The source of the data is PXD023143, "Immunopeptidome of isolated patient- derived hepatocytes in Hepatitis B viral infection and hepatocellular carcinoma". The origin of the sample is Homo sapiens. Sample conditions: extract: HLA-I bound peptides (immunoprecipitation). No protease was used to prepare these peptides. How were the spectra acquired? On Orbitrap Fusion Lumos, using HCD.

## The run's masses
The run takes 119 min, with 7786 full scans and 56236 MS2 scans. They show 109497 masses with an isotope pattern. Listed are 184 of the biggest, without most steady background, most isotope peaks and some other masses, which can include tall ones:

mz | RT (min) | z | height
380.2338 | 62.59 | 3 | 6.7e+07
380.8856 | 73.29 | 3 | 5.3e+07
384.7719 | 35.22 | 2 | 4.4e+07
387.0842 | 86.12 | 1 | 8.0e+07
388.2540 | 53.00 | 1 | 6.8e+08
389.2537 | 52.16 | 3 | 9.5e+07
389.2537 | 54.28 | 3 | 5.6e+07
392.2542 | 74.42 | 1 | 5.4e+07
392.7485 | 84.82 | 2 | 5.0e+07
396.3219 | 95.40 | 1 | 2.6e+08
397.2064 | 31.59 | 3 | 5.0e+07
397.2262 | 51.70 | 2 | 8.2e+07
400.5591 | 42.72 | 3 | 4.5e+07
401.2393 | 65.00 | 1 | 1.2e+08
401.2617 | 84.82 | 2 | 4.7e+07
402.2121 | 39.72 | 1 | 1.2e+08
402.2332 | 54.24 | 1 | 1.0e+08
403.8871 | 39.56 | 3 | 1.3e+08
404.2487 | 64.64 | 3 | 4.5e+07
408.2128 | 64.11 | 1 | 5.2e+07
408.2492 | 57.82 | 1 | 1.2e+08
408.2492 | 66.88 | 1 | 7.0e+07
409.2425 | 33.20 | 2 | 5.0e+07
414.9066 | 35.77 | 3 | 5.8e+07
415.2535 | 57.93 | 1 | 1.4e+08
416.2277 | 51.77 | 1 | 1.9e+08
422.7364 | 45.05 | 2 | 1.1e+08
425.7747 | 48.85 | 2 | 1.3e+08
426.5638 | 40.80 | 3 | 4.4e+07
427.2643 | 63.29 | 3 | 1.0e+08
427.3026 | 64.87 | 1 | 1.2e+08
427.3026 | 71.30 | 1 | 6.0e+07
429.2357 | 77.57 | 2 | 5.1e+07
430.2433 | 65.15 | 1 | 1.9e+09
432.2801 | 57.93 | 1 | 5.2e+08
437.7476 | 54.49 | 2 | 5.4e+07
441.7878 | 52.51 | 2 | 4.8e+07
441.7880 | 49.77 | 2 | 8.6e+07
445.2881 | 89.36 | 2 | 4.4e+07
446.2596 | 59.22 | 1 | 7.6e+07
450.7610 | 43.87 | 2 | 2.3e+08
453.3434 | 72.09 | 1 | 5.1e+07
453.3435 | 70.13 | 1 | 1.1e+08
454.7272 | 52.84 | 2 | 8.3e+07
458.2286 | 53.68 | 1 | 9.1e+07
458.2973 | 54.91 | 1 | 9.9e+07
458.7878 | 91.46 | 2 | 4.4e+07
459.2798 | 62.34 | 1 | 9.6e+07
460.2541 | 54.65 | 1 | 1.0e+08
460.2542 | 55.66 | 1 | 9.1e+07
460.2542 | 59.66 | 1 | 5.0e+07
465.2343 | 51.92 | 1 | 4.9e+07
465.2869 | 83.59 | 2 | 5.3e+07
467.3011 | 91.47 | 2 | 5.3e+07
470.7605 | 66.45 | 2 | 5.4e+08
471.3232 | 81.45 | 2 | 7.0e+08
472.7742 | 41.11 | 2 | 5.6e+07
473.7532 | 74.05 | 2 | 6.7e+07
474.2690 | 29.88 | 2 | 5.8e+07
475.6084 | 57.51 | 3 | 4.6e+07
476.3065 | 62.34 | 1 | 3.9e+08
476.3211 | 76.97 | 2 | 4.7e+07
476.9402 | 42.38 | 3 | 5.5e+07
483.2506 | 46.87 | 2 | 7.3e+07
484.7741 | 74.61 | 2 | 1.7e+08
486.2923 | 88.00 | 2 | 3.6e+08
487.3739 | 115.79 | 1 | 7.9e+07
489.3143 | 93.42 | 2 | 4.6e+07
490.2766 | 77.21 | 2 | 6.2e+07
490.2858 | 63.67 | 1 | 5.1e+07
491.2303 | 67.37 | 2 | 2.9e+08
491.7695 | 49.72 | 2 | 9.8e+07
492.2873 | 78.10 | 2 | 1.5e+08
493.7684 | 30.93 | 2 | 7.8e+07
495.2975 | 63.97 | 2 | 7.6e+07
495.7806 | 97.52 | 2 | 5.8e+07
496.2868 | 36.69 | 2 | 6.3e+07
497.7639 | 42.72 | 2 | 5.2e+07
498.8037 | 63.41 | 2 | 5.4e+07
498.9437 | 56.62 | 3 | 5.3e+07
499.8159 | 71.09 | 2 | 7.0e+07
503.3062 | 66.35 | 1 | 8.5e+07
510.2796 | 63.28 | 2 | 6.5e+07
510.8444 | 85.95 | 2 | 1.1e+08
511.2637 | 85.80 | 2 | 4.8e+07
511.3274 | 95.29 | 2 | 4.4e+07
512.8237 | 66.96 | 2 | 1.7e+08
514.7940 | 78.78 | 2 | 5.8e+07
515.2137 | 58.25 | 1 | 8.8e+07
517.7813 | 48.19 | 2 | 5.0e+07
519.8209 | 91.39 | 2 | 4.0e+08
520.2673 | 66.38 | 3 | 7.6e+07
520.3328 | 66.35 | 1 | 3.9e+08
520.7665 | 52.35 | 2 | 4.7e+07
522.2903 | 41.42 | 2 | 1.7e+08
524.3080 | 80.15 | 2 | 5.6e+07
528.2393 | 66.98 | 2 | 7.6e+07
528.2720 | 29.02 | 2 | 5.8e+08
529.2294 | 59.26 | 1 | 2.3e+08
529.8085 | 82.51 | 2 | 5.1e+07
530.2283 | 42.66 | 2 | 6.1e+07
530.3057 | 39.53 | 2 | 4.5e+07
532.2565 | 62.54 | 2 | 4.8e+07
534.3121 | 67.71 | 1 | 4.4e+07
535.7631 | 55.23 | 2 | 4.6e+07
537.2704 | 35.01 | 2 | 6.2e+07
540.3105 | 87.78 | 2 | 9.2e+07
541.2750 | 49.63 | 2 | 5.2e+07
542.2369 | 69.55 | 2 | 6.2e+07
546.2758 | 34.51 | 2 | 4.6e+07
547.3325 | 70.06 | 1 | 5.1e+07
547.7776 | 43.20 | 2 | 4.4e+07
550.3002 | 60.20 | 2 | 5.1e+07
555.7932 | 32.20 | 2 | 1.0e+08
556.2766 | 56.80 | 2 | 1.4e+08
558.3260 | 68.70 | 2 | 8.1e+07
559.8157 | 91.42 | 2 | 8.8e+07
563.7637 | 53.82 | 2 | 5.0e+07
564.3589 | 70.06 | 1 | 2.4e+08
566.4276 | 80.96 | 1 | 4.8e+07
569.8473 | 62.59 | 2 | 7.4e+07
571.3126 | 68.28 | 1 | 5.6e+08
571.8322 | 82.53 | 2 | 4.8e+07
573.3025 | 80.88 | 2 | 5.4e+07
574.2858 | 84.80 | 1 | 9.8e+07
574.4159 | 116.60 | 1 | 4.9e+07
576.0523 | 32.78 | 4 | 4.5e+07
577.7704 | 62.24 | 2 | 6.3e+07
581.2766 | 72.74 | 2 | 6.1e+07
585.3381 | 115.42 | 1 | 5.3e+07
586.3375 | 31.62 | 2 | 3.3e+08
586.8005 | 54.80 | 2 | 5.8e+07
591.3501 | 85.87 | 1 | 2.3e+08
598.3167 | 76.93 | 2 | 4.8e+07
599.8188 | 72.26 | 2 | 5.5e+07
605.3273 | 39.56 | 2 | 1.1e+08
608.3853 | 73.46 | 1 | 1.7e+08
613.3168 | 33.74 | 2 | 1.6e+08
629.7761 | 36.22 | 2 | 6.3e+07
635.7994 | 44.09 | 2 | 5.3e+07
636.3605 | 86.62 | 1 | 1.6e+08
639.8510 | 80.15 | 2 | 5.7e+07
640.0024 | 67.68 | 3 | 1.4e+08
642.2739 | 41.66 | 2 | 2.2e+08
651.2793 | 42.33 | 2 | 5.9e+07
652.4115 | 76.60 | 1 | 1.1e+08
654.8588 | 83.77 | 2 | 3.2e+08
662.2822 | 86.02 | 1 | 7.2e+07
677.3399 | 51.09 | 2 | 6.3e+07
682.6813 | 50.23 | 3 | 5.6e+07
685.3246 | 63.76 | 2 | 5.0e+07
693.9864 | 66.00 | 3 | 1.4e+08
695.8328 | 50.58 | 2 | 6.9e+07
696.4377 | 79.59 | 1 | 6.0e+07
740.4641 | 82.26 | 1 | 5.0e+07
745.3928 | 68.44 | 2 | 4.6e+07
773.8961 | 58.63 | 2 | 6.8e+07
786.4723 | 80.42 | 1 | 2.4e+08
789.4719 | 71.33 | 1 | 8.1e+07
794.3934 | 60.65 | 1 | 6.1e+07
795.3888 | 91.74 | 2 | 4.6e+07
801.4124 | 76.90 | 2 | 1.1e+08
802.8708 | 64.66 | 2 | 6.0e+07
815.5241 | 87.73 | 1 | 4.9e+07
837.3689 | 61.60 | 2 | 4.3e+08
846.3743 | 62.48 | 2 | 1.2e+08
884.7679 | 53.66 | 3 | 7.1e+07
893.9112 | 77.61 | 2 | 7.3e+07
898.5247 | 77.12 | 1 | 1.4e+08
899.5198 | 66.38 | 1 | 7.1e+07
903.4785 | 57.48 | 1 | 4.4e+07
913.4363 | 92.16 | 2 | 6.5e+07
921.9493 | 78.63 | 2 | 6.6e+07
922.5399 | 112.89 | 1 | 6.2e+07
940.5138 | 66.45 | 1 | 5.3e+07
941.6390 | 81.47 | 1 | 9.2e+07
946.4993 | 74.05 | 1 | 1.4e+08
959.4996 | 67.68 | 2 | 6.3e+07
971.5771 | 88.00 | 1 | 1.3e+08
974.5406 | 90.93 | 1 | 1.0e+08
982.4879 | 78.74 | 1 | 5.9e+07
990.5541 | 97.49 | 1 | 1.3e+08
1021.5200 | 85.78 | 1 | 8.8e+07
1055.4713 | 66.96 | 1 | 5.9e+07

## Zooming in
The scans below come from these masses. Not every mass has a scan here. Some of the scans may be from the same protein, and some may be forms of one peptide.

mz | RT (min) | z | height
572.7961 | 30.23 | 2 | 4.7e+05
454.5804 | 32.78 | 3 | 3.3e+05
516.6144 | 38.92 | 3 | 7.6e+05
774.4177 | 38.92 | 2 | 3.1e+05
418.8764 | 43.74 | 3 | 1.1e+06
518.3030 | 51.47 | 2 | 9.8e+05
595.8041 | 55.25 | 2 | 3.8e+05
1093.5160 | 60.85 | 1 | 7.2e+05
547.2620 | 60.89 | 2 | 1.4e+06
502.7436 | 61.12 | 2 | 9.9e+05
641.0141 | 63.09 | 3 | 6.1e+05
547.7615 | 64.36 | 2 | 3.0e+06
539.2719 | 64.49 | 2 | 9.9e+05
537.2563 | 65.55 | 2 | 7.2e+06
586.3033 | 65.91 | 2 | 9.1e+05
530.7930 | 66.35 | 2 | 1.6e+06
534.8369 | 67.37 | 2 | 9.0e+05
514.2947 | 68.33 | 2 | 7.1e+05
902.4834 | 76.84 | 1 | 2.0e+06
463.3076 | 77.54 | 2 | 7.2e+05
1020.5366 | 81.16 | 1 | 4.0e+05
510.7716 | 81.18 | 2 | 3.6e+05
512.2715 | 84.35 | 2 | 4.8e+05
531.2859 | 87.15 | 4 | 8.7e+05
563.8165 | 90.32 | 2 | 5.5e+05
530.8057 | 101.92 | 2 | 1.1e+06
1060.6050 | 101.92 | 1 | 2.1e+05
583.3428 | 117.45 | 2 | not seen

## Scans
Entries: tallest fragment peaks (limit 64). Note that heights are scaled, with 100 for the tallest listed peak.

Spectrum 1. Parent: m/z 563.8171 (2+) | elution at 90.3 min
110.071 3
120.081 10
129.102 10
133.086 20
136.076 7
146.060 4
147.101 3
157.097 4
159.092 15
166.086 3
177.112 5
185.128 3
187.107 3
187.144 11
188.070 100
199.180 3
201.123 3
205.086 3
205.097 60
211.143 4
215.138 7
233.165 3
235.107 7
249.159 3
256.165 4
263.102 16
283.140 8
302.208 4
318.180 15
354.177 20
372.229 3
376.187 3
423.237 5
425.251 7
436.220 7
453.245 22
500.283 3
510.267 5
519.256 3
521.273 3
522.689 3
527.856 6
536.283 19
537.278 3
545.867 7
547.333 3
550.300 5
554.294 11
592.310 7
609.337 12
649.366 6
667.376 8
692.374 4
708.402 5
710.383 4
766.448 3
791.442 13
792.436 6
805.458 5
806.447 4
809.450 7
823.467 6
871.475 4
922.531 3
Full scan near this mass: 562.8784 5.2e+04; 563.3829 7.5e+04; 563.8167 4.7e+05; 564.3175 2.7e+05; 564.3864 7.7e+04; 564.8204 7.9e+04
Possible sequences:
1. VGVPANAVTLW: 0.99
Peak identities: 205.097 is y1 +W, 318.180 is y2 +L, 157.097 is b2 +VG, 256.165 is b3 +V, 609.337 is b7, 708.402 is b8 +V, 809.450 is b9 +T, 922.531 is b10 +L, 500.283 is y4-H2O, 521.273 is b6-NH3, 592.310 is b7-NH3, 791.442 is b9-H2O, 129.102 is a2, 283.140 is int PAN, 354.177 is int PANA, 453.245 is int PANAV, 554.294 is int PANAVT, 159.092 is imm(W)

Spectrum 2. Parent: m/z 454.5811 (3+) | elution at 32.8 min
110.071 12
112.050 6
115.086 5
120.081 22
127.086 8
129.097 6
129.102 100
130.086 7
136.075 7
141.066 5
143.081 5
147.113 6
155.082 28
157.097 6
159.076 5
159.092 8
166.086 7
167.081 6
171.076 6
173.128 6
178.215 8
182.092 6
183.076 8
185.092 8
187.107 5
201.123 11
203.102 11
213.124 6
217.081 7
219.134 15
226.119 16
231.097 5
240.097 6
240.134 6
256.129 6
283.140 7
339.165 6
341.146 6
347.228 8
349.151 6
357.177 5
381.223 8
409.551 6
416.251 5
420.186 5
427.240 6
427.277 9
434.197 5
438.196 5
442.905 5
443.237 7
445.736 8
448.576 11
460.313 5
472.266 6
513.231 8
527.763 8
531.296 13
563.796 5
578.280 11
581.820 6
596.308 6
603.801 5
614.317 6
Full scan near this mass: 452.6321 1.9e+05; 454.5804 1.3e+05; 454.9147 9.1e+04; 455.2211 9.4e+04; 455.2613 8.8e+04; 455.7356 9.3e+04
Possible sequences:
1. QATTENKELKTV: 0.99
Peak identities: 219.134 is y2 +TV, 347.228 is y3 +K, 460.313 is y4 +L, 416.251 is y7(2+) +NKE, 531.296 is y9(2+) +TE, 581.820 is y10(2+) +T, 201.123 is y2-H2O, 182.092 is b2-H2O, 183.076 is b2-NH3, 283.140 is b3-H2O, 513.231 is b5-H2O, 563.796 is b10-NH3(2+), 614.317 is b11-NH3(2+), 448.576 is prec-H2O(3+)

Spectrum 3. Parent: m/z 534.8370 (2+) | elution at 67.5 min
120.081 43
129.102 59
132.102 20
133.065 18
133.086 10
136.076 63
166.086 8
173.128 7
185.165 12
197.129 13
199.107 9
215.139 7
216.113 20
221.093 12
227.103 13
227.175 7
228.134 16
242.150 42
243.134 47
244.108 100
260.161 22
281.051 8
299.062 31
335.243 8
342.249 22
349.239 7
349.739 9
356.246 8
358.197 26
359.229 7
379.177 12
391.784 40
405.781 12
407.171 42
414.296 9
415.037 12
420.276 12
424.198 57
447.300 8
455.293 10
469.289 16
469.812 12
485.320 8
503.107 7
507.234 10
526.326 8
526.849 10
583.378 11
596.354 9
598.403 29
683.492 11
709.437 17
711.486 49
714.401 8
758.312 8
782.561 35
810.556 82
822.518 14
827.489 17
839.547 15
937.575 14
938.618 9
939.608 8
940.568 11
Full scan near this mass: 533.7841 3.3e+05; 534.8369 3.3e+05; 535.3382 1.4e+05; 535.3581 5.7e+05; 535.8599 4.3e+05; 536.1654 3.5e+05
Possible sequences:
1. KLLKDLPEL: 0.99
Peak identities: 132.102 is y1 +L, 358.197 is y3 +PE, 714.401 is y6 +KDL, 827.489 is y7 +L, 940.568 is y8 +L, 598.403 is b5, 711.486 is b6 +L, 356.246 is b6(2+), 937.575 is b8 +PE, 469.289 is b8(2+), 243.134 is y2-H2O, 526.326 is prec-NH3(2+)

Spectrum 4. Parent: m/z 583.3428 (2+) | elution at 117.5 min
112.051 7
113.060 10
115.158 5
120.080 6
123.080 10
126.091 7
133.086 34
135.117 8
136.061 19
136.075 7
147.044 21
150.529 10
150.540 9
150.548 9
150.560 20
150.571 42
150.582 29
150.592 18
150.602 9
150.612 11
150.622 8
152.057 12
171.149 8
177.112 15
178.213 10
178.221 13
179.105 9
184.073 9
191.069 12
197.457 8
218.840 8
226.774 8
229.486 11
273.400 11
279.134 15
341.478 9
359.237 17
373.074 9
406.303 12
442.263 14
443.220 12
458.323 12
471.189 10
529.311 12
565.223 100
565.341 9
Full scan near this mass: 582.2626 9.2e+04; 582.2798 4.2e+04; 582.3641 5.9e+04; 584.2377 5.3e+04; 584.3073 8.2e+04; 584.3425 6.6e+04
Possible sequences: unknown

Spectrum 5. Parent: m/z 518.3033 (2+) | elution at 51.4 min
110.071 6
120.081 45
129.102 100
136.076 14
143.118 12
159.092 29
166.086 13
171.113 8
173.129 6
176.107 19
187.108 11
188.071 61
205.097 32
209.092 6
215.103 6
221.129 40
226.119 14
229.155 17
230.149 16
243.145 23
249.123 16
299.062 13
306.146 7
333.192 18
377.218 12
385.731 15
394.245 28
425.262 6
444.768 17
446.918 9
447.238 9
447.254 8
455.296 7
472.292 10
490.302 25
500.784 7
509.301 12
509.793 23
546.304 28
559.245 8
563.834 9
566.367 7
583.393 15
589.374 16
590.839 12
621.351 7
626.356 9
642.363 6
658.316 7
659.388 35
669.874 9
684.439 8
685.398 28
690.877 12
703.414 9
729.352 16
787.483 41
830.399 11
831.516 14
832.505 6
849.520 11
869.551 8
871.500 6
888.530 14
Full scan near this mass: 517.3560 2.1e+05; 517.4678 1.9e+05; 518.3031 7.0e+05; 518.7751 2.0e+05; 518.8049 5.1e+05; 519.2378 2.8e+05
Possible sequences:
1. FTKIVNKW: 0.99
Peak identities: 205.097 is y1 +W, 333.192 is y2 +K, 447.238 is y3 +N, 546.304 is y4 +V, 659.388 is y5 +I, 787.483 is y6 +K, 394.245 is y6(2+), 888.530 is y7 +T, 444.768 is y7(2+), 249.123 is b2 +FT, 377.218 is b3 +K, 490.302 is b4 +I, 589.374 is b5 +V, 703.414 is b6 +N, 831.516 is b7 +K, 642.363 is y5-NH3, 385.731 is y6-NH3(2+), 871.500 is y7-NH3, 472.292 is b4-H2O, 685.398 is b6-H2O, 221.129 is a2, 509.301 is prec-H2O(2+), 509.793 is prec-NH3(2+), 230.149 is int TK, 243.145 is int NK, 455.296 is int KIVN, 120.081 is imm(F), 159.092 is imm(W)

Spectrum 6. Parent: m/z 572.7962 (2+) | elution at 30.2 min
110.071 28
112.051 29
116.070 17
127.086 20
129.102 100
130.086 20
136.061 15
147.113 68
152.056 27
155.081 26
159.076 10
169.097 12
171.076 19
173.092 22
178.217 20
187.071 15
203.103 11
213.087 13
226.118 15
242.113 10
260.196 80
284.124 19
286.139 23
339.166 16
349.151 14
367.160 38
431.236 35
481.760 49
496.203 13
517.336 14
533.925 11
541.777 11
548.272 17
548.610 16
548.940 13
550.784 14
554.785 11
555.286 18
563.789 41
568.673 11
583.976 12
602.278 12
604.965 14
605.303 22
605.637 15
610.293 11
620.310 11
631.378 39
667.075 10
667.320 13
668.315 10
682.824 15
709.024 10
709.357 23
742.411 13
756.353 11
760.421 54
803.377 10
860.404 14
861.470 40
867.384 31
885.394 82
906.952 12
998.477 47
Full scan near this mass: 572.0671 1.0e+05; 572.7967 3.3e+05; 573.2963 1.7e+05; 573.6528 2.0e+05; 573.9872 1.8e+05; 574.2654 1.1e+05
Possible sequences:
1. [Gln->pyro-Glu]-QATTENKELK: 0.99
Peak identities: 147.113 is y1 +K, 260.196 is y2 +L, 517.336 is y4 +KE, 631.378 is y5 +N, 760.421 is y6 +E, 861.470 is y7 +T, 431.236 is y7(2+), 481.760 is y8(2+) +T, 284.124 is b3 +[Gln->pyro-Glu]-QAT, 756.353 is b7, 885.394 is b8 +E, 998.477 is b9 +L, 129.102 is y1-H2O, 130.086 is y1-NH3, 742.411 is y6-H2O, 367.160 is b4-H2O, 496.203 is b5-H2O, 867.384 is b8-H2O, 155.081 is a2, 563.789 is prec-H2O(2+), 173.092 is int AT, 203.103 is int TT

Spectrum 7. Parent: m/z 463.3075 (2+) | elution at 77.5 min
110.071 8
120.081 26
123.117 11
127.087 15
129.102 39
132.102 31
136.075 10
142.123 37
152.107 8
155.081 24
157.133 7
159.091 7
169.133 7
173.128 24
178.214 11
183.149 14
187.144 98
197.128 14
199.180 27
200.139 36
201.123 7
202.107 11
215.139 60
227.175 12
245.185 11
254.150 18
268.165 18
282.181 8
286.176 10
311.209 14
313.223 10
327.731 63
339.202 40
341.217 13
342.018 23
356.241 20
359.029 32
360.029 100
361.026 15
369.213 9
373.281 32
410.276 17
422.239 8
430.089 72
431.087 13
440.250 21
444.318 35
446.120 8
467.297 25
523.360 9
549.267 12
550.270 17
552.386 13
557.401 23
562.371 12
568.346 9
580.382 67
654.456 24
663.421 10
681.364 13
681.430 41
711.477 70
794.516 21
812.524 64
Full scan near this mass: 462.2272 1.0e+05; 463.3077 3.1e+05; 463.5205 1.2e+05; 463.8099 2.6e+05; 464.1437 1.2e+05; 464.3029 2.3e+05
Possible sequences:
1. ITGPIAKLI: 0.99
Peak identities: 132.102 is y1 +I, 245.185 is y2 +L, 373.281 is y3 +K, 444.318 is y4 +A, 557.401 is y5 +I, 654.456 is y6 +P, 327.731 is y6(2+), 711.477 is y7 +G, 356.241 is y7(2+), 812.524 is y8 +T, 215.139 is b2 +IT, 369.213 is b4 +GP, 681.430 is b7 +IAK, 341.217 is b7(2+), 794.516 is b8 +L, 227.175 is y2-H2O, 197.128 is b2-H2O, 254.150 is b3-H2O, 663.421 is b7-H2O, 187.144 is a2, 127.087 is int GP-CO, 155.081 is int GP, 200.139 is int AK, 268.165 is int GPI, 282.181 is int PIA, 313.223 is int IAK, 339.202 is int GPIA, 410.276 is int PIAK, 523.360 is int PIAKL

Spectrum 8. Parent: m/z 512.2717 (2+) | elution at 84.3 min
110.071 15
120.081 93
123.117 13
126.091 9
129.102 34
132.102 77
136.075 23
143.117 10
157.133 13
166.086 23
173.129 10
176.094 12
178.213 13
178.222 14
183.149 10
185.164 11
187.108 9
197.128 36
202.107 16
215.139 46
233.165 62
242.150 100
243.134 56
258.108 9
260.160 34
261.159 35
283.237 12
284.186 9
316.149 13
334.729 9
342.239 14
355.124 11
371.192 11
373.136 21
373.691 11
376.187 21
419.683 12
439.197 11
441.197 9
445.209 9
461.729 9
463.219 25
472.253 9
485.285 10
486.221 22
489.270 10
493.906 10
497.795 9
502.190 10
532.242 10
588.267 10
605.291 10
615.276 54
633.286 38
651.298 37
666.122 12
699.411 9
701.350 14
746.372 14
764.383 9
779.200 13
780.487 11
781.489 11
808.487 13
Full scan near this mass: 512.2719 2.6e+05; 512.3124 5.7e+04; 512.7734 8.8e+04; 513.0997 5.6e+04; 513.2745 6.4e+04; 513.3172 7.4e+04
Possible sequences:
1. FLDSSTLQL: 0.99
Peak identities: 132.102 is y1 +L, 260.160 is y2 +Q, 261.159 is b2 +FL, 376.187 is b3 +D, 463.219 is b4 +S, 651.298 is b6 +ST, 764.383 is b7 +L, 242.150 is y2-H2O, 243.134 is y2-NH3, 445.209 is b4-H2O, 532.242 is b5-H2O, 633.286 is b6-H2O, 746.372 is b7-H2O, 233.165 is a2, 316.149 is int LDS, 120.081 is imm(F)

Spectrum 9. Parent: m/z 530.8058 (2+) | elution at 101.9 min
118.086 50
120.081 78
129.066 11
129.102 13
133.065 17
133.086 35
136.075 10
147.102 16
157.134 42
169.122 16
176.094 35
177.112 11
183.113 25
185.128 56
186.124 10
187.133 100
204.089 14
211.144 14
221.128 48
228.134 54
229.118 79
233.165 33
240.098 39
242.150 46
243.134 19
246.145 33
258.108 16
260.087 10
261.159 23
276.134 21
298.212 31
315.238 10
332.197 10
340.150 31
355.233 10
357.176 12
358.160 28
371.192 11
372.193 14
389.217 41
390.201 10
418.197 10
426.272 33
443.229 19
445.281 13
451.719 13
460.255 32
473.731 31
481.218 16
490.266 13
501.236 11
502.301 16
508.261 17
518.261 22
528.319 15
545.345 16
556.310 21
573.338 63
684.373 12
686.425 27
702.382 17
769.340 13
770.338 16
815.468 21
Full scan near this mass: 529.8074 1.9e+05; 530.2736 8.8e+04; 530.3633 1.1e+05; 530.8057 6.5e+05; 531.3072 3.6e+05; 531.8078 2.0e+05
Possible sequences:
1. ALIQFLEQV: 0.99
Peak identities: 118.086 is y1 +V, 246.145 is y2 +Q, 185.128 is b2 +AL, 298.212 is b3 +I, 426.272 is b4 +Q, 573.338 is b5 +F, 686.425 is b6 +L, 815.468 is b7 +E, 228.134 is y2-H2O, 229.118 is y2-NH3, 357.176 is y3-H2O, 358.160 is y3-NH3, 556.310 is b5-NH3, 157.134 is a2, 545.345 is a5, 355.233 is int LIQ, 371.192 is int LEQ, 372.193 is int FLE-H2O, 389.217 is int IQF, 390.201 is int FLE, 502.301 is int LIQF, 518.261 is int QFLE, 120.081 is imm(F)

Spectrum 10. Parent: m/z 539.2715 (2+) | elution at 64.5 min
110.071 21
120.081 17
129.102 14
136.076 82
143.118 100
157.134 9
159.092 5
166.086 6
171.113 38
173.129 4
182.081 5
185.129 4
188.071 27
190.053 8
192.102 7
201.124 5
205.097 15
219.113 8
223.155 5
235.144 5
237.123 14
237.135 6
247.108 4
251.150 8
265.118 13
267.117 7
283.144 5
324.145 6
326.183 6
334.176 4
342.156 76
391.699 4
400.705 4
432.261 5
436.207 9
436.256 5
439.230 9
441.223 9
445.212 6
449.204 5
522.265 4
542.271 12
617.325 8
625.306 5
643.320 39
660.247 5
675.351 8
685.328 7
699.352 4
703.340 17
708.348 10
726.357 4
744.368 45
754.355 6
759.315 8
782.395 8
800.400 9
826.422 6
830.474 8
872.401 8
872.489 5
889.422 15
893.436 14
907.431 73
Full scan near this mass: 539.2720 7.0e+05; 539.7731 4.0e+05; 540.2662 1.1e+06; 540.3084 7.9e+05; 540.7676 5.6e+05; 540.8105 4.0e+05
Possible sequences:
1. AVYTTTVHW: 0.99
Peak identities: 205.097 is y1 +W, 342.156 is y2 +H, 441.223 is y3 +V, 542.271 is y4 +T, 643.320 is y5 +T, 744.368 is y6 +T, 907.431 is y7 +Y, 171.113 is b2 +AV, 334.176 is b3 +Y, 324.145 is y2-H2O, 625.306 is y5-H2O, 726.357 is y6-H2O, 889.422 is y7-H2O, 445.212 is y7-H2O(2+), 143.118 is a2, 173.129 is int TV-CO, 201.124 is int TV, 237.123 is int YT-CO, 237.135 is int VH, 247.108 is int YT-H2O, 265.118 is int YT, 439.230 is int TTVH, 110.071 is imm(H), 136.076 is imm(Y), 159.092 is imm(W)

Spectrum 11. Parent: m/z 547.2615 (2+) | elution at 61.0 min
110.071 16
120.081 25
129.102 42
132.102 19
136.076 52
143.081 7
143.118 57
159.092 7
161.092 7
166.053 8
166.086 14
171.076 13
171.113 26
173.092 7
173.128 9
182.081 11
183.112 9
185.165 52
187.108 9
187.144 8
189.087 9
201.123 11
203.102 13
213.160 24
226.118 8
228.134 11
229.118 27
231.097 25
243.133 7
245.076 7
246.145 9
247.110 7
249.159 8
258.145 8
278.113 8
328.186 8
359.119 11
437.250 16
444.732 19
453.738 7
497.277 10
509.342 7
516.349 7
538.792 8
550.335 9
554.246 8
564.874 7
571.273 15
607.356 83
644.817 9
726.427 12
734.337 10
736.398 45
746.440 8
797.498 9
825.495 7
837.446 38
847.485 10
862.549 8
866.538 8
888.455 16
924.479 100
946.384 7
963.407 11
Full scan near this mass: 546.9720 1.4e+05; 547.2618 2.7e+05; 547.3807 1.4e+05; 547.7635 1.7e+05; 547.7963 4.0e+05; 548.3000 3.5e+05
Possible sequences:
1. VLDENYNNL: 0.99
Peak identities: 132.102 is y1 +L, 246.145 is y2 +N, 213.160 is b2 +VL, 328.186 is b3 +D, 571.273 is b5 +EN, 734.337 is b6 +Y, 228.134 is y2-H2O, 229.118 is y2-NH3, 554.246 is b5-NH3, 185.165 is a2, 359.119 is int DEN, 136.076 is imm(Y)
Probably mixed in: GLSTEGIYRV (2+), giving 171.113 is b2, 258.145 is b3, 437.250 is y3, 550.335 is y4, 607.356 is y5, 736.398 is y6, 837.446 is y7, 924.479 is y8

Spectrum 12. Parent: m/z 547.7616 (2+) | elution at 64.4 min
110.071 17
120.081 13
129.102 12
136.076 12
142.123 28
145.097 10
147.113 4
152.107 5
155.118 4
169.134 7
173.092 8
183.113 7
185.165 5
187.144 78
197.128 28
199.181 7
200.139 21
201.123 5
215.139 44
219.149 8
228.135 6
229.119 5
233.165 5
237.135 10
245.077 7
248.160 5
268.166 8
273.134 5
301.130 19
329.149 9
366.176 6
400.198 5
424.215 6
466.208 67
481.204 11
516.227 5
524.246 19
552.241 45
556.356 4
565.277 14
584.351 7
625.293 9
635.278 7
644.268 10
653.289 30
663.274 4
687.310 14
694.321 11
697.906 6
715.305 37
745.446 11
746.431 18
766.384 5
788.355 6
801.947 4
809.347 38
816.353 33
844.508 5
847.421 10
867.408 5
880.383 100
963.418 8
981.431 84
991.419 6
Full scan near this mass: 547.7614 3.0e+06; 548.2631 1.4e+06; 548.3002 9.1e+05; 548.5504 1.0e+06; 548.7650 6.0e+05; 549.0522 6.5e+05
Possible sequences:
1. ITADEVHYF: 0.99
Peak identities: 329.149 is y2 +YF, 466.208 is y3 +H, 565.277 is y4 +V, 694.321 is y5 +E, 809.347 is y6 +D, 880.383 is y7 +A, 981.431 is y8 +T, 215.139 is b2 +IT, 963.418 is y8-H2O, 197.128 is b2-H2O, 268.166 is b3-H2O, 187.144 is a2, 145.097 is int TA-CO, 173.092 is int TA, 201.123 is int EV-CO, 229.119 is int EV, 237.135 is int VH, 245.077 is int DE, 273.134 is int HY-CO, 301.130 is int HY, 366.176 is int EVH, 400.198 is int VHY, 481.204 is int DEVH, 110.071 is imm(H), 120.081 is imm(F), 136.076 is imm(Y)

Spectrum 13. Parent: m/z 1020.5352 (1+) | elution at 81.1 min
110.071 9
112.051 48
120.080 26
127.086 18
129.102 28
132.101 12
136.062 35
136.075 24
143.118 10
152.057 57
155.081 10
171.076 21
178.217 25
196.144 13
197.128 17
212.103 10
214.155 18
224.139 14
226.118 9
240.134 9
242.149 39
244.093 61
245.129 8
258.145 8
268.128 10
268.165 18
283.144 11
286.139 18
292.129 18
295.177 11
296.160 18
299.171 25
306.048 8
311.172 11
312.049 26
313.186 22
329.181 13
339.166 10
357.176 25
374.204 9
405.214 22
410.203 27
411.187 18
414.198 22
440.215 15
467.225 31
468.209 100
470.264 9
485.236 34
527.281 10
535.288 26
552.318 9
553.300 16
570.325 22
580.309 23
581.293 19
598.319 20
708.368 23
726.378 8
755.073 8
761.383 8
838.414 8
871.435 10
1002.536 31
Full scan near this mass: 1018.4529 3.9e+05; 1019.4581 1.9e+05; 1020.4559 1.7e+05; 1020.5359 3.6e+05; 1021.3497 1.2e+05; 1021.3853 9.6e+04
Possible sequences:
1. QLADGLQYI: 0.99
Peak identities: 132.101 is y1 +I, 242.149 is b2 +QL, 313.186 is b3 +A, 485.236 is b5 +DG, 598.319 is b6 +L, 726.378 is b7 +Q, 405.214 is y3-H2O, 761.383 is y7-H2O, 410.203 is b4-H2O, 411.187 is b4-NH3, 467.225 is b5-H2O, 468.209 is b5-NH3, 580.309 is b6-H2O, 581.293 is b6-NH3, 871.435 is b8-H2O, 214.155 is a2, 570.325 is a6, 244.093 is int ADG, 286.139 is int DGL, 299.171 is int GLQ, 357.176 is int LADG, 414.198 is int DGLQ, 136.075 is imm(Y)

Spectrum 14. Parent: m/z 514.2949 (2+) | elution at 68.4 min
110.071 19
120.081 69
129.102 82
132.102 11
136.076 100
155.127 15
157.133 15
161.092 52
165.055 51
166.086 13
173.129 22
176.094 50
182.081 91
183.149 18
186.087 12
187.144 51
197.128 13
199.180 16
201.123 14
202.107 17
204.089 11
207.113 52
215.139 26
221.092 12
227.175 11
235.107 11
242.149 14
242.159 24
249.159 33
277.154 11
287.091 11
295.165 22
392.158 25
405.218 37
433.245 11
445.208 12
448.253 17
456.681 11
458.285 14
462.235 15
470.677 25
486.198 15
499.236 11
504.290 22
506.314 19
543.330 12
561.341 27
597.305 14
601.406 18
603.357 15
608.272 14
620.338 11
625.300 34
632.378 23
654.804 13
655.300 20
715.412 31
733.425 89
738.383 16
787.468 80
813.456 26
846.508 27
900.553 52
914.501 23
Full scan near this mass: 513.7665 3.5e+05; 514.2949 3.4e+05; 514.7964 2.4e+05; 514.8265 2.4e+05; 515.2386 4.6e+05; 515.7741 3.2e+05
Possible sequences:
1. ITAKFTALY: 0.85
2. none of these: 0.15
Peak identities: 182.081 is y1 +Y, 295.165 is y2 +L, 813.456 is y7, 914.501 is y8 +T, 215.139 is b2 +IT, 561.341 is b5 +AKF, 733.425 is b7 +TA, 846.508 is b8 +L, 277.154 is y2-H2O, 197.128 is b2-H2O, 543.330 is b5-H2O, 715.412 is b7-H2O, 187.144 is a2, 433.245 is int FTAL, 448.253 is int TAKF, 120.081 is imm(F), 136.076 is imm(Y)

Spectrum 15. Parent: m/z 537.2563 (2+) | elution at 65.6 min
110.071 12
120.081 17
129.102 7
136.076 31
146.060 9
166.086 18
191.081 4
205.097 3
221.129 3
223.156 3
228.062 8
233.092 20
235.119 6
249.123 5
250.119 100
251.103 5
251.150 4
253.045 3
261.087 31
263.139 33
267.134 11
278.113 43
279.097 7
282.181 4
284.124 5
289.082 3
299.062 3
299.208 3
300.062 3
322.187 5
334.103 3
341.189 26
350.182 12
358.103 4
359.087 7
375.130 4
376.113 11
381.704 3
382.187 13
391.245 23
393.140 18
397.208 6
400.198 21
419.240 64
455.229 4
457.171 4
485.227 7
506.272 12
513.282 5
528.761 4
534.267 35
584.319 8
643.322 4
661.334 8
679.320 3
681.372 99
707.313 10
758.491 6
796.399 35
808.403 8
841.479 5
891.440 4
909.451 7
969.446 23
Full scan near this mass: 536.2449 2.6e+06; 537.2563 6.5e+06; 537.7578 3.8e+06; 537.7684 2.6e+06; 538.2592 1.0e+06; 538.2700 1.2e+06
Possible sequences:
1. NYDPALHPF: 0.99
Peak identities: 166.086 is y1 +F, 263.139 is y2 +P, 400.198 is y3 +H, 513.282 is y4 +L, 584.319 is y5 +A, 681.372 is y6 +P, 341.189 is y6(2+), 796.399 is y7 +D, 278.113 is b2 +NY, 393.140 is b3 +D, 382.187 is y3-H2O, 261.087 is b2-NH3, 375.130 is b3-H2O, 376.113 is b3-NH3, 250.119 is a2, 223.156 is int LH-CO, 235.119 is int HP, 251.103 is int YD-CO, 251.150 is int LH, 279.097 is int YD, 282.181 is int PAL, 284.124 is int DPA, 322.187 is int ALH, 397.208 is int DPAL, 419.240 is int PALH, 110.071 is imm(H), 120.081 is imm(F), 136.076 is imm(Y)

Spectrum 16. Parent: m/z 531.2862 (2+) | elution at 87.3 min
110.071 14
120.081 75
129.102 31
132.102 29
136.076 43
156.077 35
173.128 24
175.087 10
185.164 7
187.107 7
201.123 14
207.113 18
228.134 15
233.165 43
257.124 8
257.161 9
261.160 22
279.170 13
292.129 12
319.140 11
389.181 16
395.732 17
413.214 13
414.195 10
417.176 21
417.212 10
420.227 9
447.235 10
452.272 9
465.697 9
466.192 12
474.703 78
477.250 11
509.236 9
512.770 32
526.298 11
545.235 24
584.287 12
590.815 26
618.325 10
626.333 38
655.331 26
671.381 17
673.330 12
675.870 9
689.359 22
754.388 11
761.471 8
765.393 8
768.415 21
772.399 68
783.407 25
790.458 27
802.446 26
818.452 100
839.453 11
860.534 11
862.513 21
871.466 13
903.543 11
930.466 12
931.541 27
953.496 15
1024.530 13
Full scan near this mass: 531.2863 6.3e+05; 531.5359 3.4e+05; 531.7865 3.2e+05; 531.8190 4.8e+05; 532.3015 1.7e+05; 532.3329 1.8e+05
Possible sequences: not identified

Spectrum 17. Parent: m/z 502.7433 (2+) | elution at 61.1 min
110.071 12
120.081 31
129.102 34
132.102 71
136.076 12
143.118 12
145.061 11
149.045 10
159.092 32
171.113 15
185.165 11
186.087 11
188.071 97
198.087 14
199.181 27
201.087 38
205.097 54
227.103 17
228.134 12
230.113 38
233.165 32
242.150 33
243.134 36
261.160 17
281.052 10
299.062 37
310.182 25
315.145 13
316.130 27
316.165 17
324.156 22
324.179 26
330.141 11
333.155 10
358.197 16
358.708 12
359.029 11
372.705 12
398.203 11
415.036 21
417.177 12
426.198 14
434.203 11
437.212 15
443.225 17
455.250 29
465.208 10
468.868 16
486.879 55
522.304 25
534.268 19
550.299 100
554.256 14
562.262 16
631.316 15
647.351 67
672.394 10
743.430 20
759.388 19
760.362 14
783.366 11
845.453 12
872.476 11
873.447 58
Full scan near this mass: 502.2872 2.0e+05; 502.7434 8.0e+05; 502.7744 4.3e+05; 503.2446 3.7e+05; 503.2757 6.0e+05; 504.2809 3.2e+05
Possible sequences:
1. GSANLQTQW: 0.99
Peak identities: 205.097 is y1 +W, 333.155 is y2 +Q, 434.203 is y3 +T, 562.262 is y4 +Q, 145.061 is b2 +GS, 330.141 is b4 +AN, 443.225 is b5 +L, 315.145 is y2-H2O, 316.130 is y2-NH3, 417.177 is y3-NH3, 198.087 is b3-H2O, 426.198 is b5-NH3, 554.256 is b6-NH3, 783.366 is b8-NH3, 159.092 is imm(W)
Probably mixed in: LLDHAPPEI (2+), giving 132.102 is y1, 358.197 is y3, 455.250 is y4, 550.299 is b5, 647.351 is b6, 873.447 is b8

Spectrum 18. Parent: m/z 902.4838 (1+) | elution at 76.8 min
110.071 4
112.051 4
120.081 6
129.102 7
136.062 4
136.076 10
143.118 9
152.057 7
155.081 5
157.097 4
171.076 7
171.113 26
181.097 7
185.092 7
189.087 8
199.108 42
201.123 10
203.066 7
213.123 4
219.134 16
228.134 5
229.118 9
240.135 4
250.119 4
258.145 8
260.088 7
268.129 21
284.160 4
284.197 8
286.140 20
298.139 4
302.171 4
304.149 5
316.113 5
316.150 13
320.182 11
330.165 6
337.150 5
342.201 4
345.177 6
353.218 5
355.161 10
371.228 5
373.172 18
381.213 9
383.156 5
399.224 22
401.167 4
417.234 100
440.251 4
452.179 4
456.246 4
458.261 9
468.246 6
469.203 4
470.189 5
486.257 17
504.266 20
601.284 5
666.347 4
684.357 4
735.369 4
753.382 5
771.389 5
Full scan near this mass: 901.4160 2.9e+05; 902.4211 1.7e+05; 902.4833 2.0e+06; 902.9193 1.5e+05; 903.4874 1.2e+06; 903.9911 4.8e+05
Possible sequences:
1. GLLDSPTSI: 0.98
Peak identities: 219.134 is y2 +SI, 320.182 is y3 +T, 417.234 is y4 +P, 504.266 is y5 +S, 171.113 is b2 +GL, 284.197 is b3 +L, 399.224 is b4 +D, 486.257 is b5 +S, 684.357 is b7 +PT, 771.389 is b8 +S, 201.123 is y2-H2O, 302.171 is y3-H2O, 601.284 is y6-H2O, 381.213 is b4-H2O, 468.246 is b5-H2O, 666.347 is b7-H2O, 753.382 is b8-H2O, 143.118 is a2, 371.228 is a4, 458.261 is a5, 157.097 is int SP-CO, 171.076 is int TS-H2O, 181.097 is int PT-H2O, 185.092 is int SP, 189.087 is int TS, 199.108 is int PT, 203.066 is int DS, 229.118 is int LD, 268.129 is int SPT-H2O, 286.140 is int SPT, 298.139 is int LDS-H2O, 316.150 is int LDS, 342.201 is int LLD, 373.172 is int SPTS, 401.167 is int DSPT

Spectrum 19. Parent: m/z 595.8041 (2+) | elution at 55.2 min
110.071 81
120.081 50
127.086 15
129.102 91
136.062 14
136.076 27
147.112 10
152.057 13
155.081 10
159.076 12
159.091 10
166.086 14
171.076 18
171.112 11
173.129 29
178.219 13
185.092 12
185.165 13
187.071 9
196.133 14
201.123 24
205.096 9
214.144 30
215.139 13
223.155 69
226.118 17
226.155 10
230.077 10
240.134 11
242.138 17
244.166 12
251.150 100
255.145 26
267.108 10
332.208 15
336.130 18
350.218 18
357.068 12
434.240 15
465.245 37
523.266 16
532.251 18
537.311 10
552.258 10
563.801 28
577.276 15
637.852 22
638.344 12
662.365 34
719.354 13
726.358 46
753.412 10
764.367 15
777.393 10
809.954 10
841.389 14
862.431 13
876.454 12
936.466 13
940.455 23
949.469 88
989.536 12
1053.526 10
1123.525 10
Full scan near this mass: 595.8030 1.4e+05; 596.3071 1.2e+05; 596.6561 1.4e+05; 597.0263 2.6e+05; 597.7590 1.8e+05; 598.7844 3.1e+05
Possible sequences:
1. HLVDPLNM[Oxidation]HV: 0.99
Peak identities: 255.145 is y2 +HV, 726.358 is y6, 841.389 is y7 +D, 940.455 is y8 +V, 251.150 is b2 +HL, 350.218 is b3 +V, 465.245 is b4 +D, 936.466 is b8, 662.365 is y6-CH4SO, 777.393 is y7-CH4SO, 876.454 is y8-CH4SO, 989.536 is y9-CH4SO, 332.208 is b3-H2O, 223.155 is a2, 563.801 is prec-CH4SO(2+), 110.071 is imm(H)

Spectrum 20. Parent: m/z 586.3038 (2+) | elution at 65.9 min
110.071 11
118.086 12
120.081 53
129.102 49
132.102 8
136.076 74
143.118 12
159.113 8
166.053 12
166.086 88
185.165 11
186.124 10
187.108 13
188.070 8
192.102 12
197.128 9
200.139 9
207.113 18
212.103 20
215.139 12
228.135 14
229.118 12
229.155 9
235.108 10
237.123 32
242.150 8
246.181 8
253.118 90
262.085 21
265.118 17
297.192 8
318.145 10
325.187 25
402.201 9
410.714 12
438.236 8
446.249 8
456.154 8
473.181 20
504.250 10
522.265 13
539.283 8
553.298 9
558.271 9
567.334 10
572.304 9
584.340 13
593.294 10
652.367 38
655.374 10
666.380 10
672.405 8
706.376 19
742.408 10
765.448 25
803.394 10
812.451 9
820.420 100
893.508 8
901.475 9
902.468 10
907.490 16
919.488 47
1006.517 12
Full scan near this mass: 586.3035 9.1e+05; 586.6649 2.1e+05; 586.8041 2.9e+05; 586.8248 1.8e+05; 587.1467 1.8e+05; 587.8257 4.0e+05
Possible sequences:
1. YTAKELNVSF: 0.99
Peak identities: 166.086 is y1 +F, 253.118 is y2 +S, 907.490 is y8, 265.118 is b2 +YT, 593.294 is b5 +AKE, 706.376 is b6 +L, 820.420 is b7 +N, 410.714 is b7(2+), 919.488 is b8 +V, 1006.517 is b9 +S, 235.108 is y2-H2O, 318.145 is b3-H2O, 803.394 is b7-NH3, 402.201 is b7-NH3(2+), 901.475 is b8-H2O, 902.468 is b8-NH3, 237.123 is a2, 159.113 is int VS-CO, 187.108 is int VS, 200.139 is int AK, 228.135 is int LN, 120.081 is imm(F), 136.076 is imm(Y)

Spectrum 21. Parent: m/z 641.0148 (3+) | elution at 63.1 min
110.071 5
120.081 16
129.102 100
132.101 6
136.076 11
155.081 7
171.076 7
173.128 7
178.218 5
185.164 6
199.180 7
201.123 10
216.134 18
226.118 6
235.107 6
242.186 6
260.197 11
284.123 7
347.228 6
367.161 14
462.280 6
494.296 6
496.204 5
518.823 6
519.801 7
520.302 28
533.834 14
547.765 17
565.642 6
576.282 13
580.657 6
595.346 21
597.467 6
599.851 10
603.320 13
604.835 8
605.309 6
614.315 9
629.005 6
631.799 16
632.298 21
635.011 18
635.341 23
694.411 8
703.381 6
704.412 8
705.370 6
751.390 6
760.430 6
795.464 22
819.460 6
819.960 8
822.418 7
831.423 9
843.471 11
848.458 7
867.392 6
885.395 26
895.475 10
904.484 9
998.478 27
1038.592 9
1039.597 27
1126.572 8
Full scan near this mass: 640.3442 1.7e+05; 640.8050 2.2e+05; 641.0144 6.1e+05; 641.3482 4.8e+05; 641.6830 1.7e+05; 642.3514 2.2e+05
Relative to scan 6, the neutral mass is about 776.44 Da heavier. The peaks in common include scan 6's b3, b8 and b9. Shifted by that mass, divided by the ion's charge: scan 6's y7(2+) to 819.460 (y14(2+) here).
Possible sequences:
1. [Gln->pyro-Glu]-QATTENKELKTVTFSKL: 0.99
Peak identities: 132.101 is y1 +L, 260.197 is y2 +K, 347.228 is y3 +S, 494.296 is y4 +F, 595.346 is y5 +T, 694.411 is y6 +V, 795.464 is y7 +T, 462.280 is y8(2+) +K, 518.823 is y9(2+) +L, 704.412 is y12(2+) +NKE, 819.460 is y14(2+) +TE, 284.123 is b3 +[Gln->pyro-Glu]-QAT, 885.395 is b8, 998.478 is b9 +L, 1126.572 is b10 +K, 614.315 is b11(2+) +T, 831.423 is b15(2+), 895.475 is b16(2+) +K, 242.186 is y2-H2O, 367.161 is b4-H2O, 496.204 is b5-H2O, 867.392 is b8-H2O, 605.309 is b11-H2O(2+), 705.370 is b13-H2O(2+), 822.418 is b15-H2O(2+), 155.081 is a2, 635.011 is prec-H2O(3+), 635.341 is prec-NH3(3+), 173.128 is int TV-CO, 201.123 is int TV, 216.134 is int SK, 235.107 is int FS, 120.081 is imm(F), 819.960 is y14(2+) iso1

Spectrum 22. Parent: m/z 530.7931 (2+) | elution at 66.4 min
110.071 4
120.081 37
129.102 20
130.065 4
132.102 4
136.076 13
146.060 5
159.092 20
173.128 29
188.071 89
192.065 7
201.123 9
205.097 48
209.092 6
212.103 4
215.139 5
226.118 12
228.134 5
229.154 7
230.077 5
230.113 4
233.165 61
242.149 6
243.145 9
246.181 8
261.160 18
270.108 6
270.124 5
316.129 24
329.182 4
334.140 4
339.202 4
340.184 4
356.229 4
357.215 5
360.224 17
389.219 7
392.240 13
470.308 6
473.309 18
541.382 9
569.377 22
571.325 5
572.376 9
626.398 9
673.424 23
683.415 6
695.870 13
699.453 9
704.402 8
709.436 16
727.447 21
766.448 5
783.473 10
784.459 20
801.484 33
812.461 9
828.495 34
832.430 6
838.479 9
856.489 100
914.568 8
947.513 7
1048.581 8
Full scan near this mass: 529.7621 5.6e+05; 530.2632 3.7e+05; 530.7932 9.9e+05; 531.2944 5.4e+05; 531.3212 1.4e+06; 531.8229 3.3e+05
Possible sequences:
1. LSRLVGTEW: 0.99
Peak identities: 205.097 is y1 +W, 334.140 is y2 +E, 201.123 is b2 +LS, 470.308 is b4 +RL, 569.377 is b5 +V, 626.398 is b6 +G, 727.447 is b7 +T, 856.489 is b8 +E, 316.129 is y2-H2O, 709.436 is b7-H2O, 838.479 is b8-H2O, 173.128 is a2, 541.382 is a5, 699.453 is a7, 828.495 is a8, 159.092 is imm(W)
Probably mixed in: FLQTVINKV (2+), giving 246.181 is y2, 261.160 is b2, 360.224 is y3, 389.219 is b3, 473.309 is y4, 572.376 is y5, 673.424 is y6, 801.484 is y7, 914.568 is y8

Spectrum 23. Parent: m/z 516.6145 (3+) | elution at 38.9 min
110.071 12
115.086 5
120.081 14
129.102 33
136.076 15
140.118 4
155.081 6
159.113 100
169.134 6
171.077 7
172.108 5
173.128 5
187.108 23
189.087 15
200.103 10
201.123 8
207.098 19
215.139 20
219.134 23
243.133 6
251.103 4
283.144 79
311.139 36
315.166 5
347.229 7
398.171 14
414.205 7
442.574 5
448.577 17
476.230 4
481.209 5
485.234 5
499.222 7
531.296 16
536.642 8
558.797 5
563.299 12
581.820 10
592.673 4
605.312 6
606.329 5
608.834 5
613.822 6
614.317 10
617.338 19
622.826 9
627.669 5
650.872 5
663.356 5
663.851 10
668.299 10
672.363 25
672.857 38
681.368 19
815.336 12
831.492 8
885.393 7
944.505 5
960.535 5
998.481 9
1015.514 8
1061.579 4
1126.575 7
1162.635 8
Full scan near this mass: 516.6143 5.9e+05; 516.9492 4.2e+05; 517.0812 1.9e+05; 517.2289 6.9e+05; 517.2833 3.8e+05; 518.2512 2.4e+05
Against scan 2, the neutral mass is about 186.10 Da heavier. The peaks in common include scan 2's y2, y3, y9(2+) and y10(2+).
Possible sequences:
1. SVQATTENKELKTV: 0.99
Peak identities: 219.134 is y2 +TV, 347.229 is y3 +K, 831.492 is y7, 960.535 is y8 +E, 1061.579 is y9 +T, 531.296 is y9(2+), 1162.635 is y10 +T, 581.820 is y10(2+), 617.338 is y11(2+) +A, 681.368 is y12(2+) +Q, 187.108 is b2 +SV, 315.166 is b3 +Q, 201.123 is y2-H2O, 672.363 is y12-H2O(2+), 672.857 is y12-NH3(2+), 159.113 is a2

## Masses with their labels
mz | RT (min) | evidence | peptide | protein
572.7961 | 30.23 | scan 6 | [Gln->pyro-Glu]-QATTENKELK | ECH1
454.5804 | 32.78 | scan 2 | QATTENKELKTV | ECH1
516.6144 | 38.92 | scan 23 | SVQATTENKELKTV | ECH1
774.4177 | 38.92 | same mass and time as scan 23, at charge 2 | SVQATTENKELKTV | ECH1
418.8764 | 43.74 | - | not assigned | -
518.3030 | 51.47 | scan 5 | FTKIVNKW | PRPF8
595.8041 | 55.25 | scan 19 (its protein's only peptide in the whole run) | HLVDPLNM[Oxidation]HV | ATAD1 (rests on one peptide)
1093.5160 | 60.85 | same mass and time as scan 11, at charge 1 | VLDENYNNL | CPN1
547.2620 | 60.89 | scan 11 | VLDENYNNL | CPN1
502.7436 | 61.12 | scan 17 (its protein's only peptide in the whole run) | GSANLQTQW | DPY19L1 (rests on one peptide)
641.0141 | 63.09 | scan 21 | [Gln->pyro-Glu]-QATTENKELKTVTFSKL | ECH1
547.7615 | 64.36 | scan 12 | ITADEVHYF | PLEK
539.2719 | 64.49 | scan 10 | AVYTTTVHW | PRPF8
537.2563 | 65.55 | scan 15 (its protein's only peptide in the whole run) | NYDPALHPF | DCAF13 (rests on one peptide)
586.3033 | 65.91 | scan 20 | YTAKELNVSF | PCYT1A (or a close relative)
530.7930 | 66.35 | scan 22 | LSRLVGTEW | PBRM1
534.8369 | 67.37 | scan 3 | KLLKDLPEL | PDCD4
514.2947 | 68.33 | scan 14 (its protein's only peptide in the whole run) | ITAKFTALY | ARHGAP5 (rests on one peptide)
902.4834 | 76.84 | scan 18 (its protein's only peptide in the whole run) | GLLDSPTSI | ZFP36L1 (rests on one peptide)
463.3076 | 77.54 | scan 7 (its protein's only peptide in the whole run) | ITGPIAKLI | S100A16 (rests on one peptide)
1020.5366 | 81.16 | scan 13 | QLADGLQYI | PRPF8
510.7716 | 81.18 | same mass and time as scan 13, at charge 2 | QLADGLQYI | PRPF8
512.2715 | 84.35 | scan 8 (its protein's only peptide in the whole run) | FLDSSTLQL | XPO7 (rests on one peptide)
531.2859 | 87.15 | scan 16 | not assigned | -
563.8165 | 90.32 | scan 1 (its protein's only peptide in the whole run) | VGVPANAVTLW | F2RL2 (rests on one peptide)
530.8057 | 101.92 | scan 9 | ALIQFLEQV | CPN1
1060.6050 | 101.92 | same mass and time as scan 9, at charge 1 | ALIQFLEQV | CPN1
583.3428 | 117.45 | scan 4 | not assigned | -

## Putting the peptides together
- Scans 2, 6, 21 and 23: 4 peptides of Delta(3,5)-Delta(2,4)-dienoyl-CoA isomerase, mitochondrial (ECH1, Q13011). These scans cover residues 310-328 of its 328 residues.
- Scans 5, 10 and 13: 3 peptides of Pre-mRNA-processing-splicing factor 8 (PRPF8, Q6P2Q9). These scans cover residues 573-581, 808-816 and 1256-1263 of its 2335 residues.
- Scans 9 and 11: 2 peptides of Carboxypeptidase N catalytic chain (CPN1, P15169). These scans cover residues 330-338 and 346-354 of its 458 residues.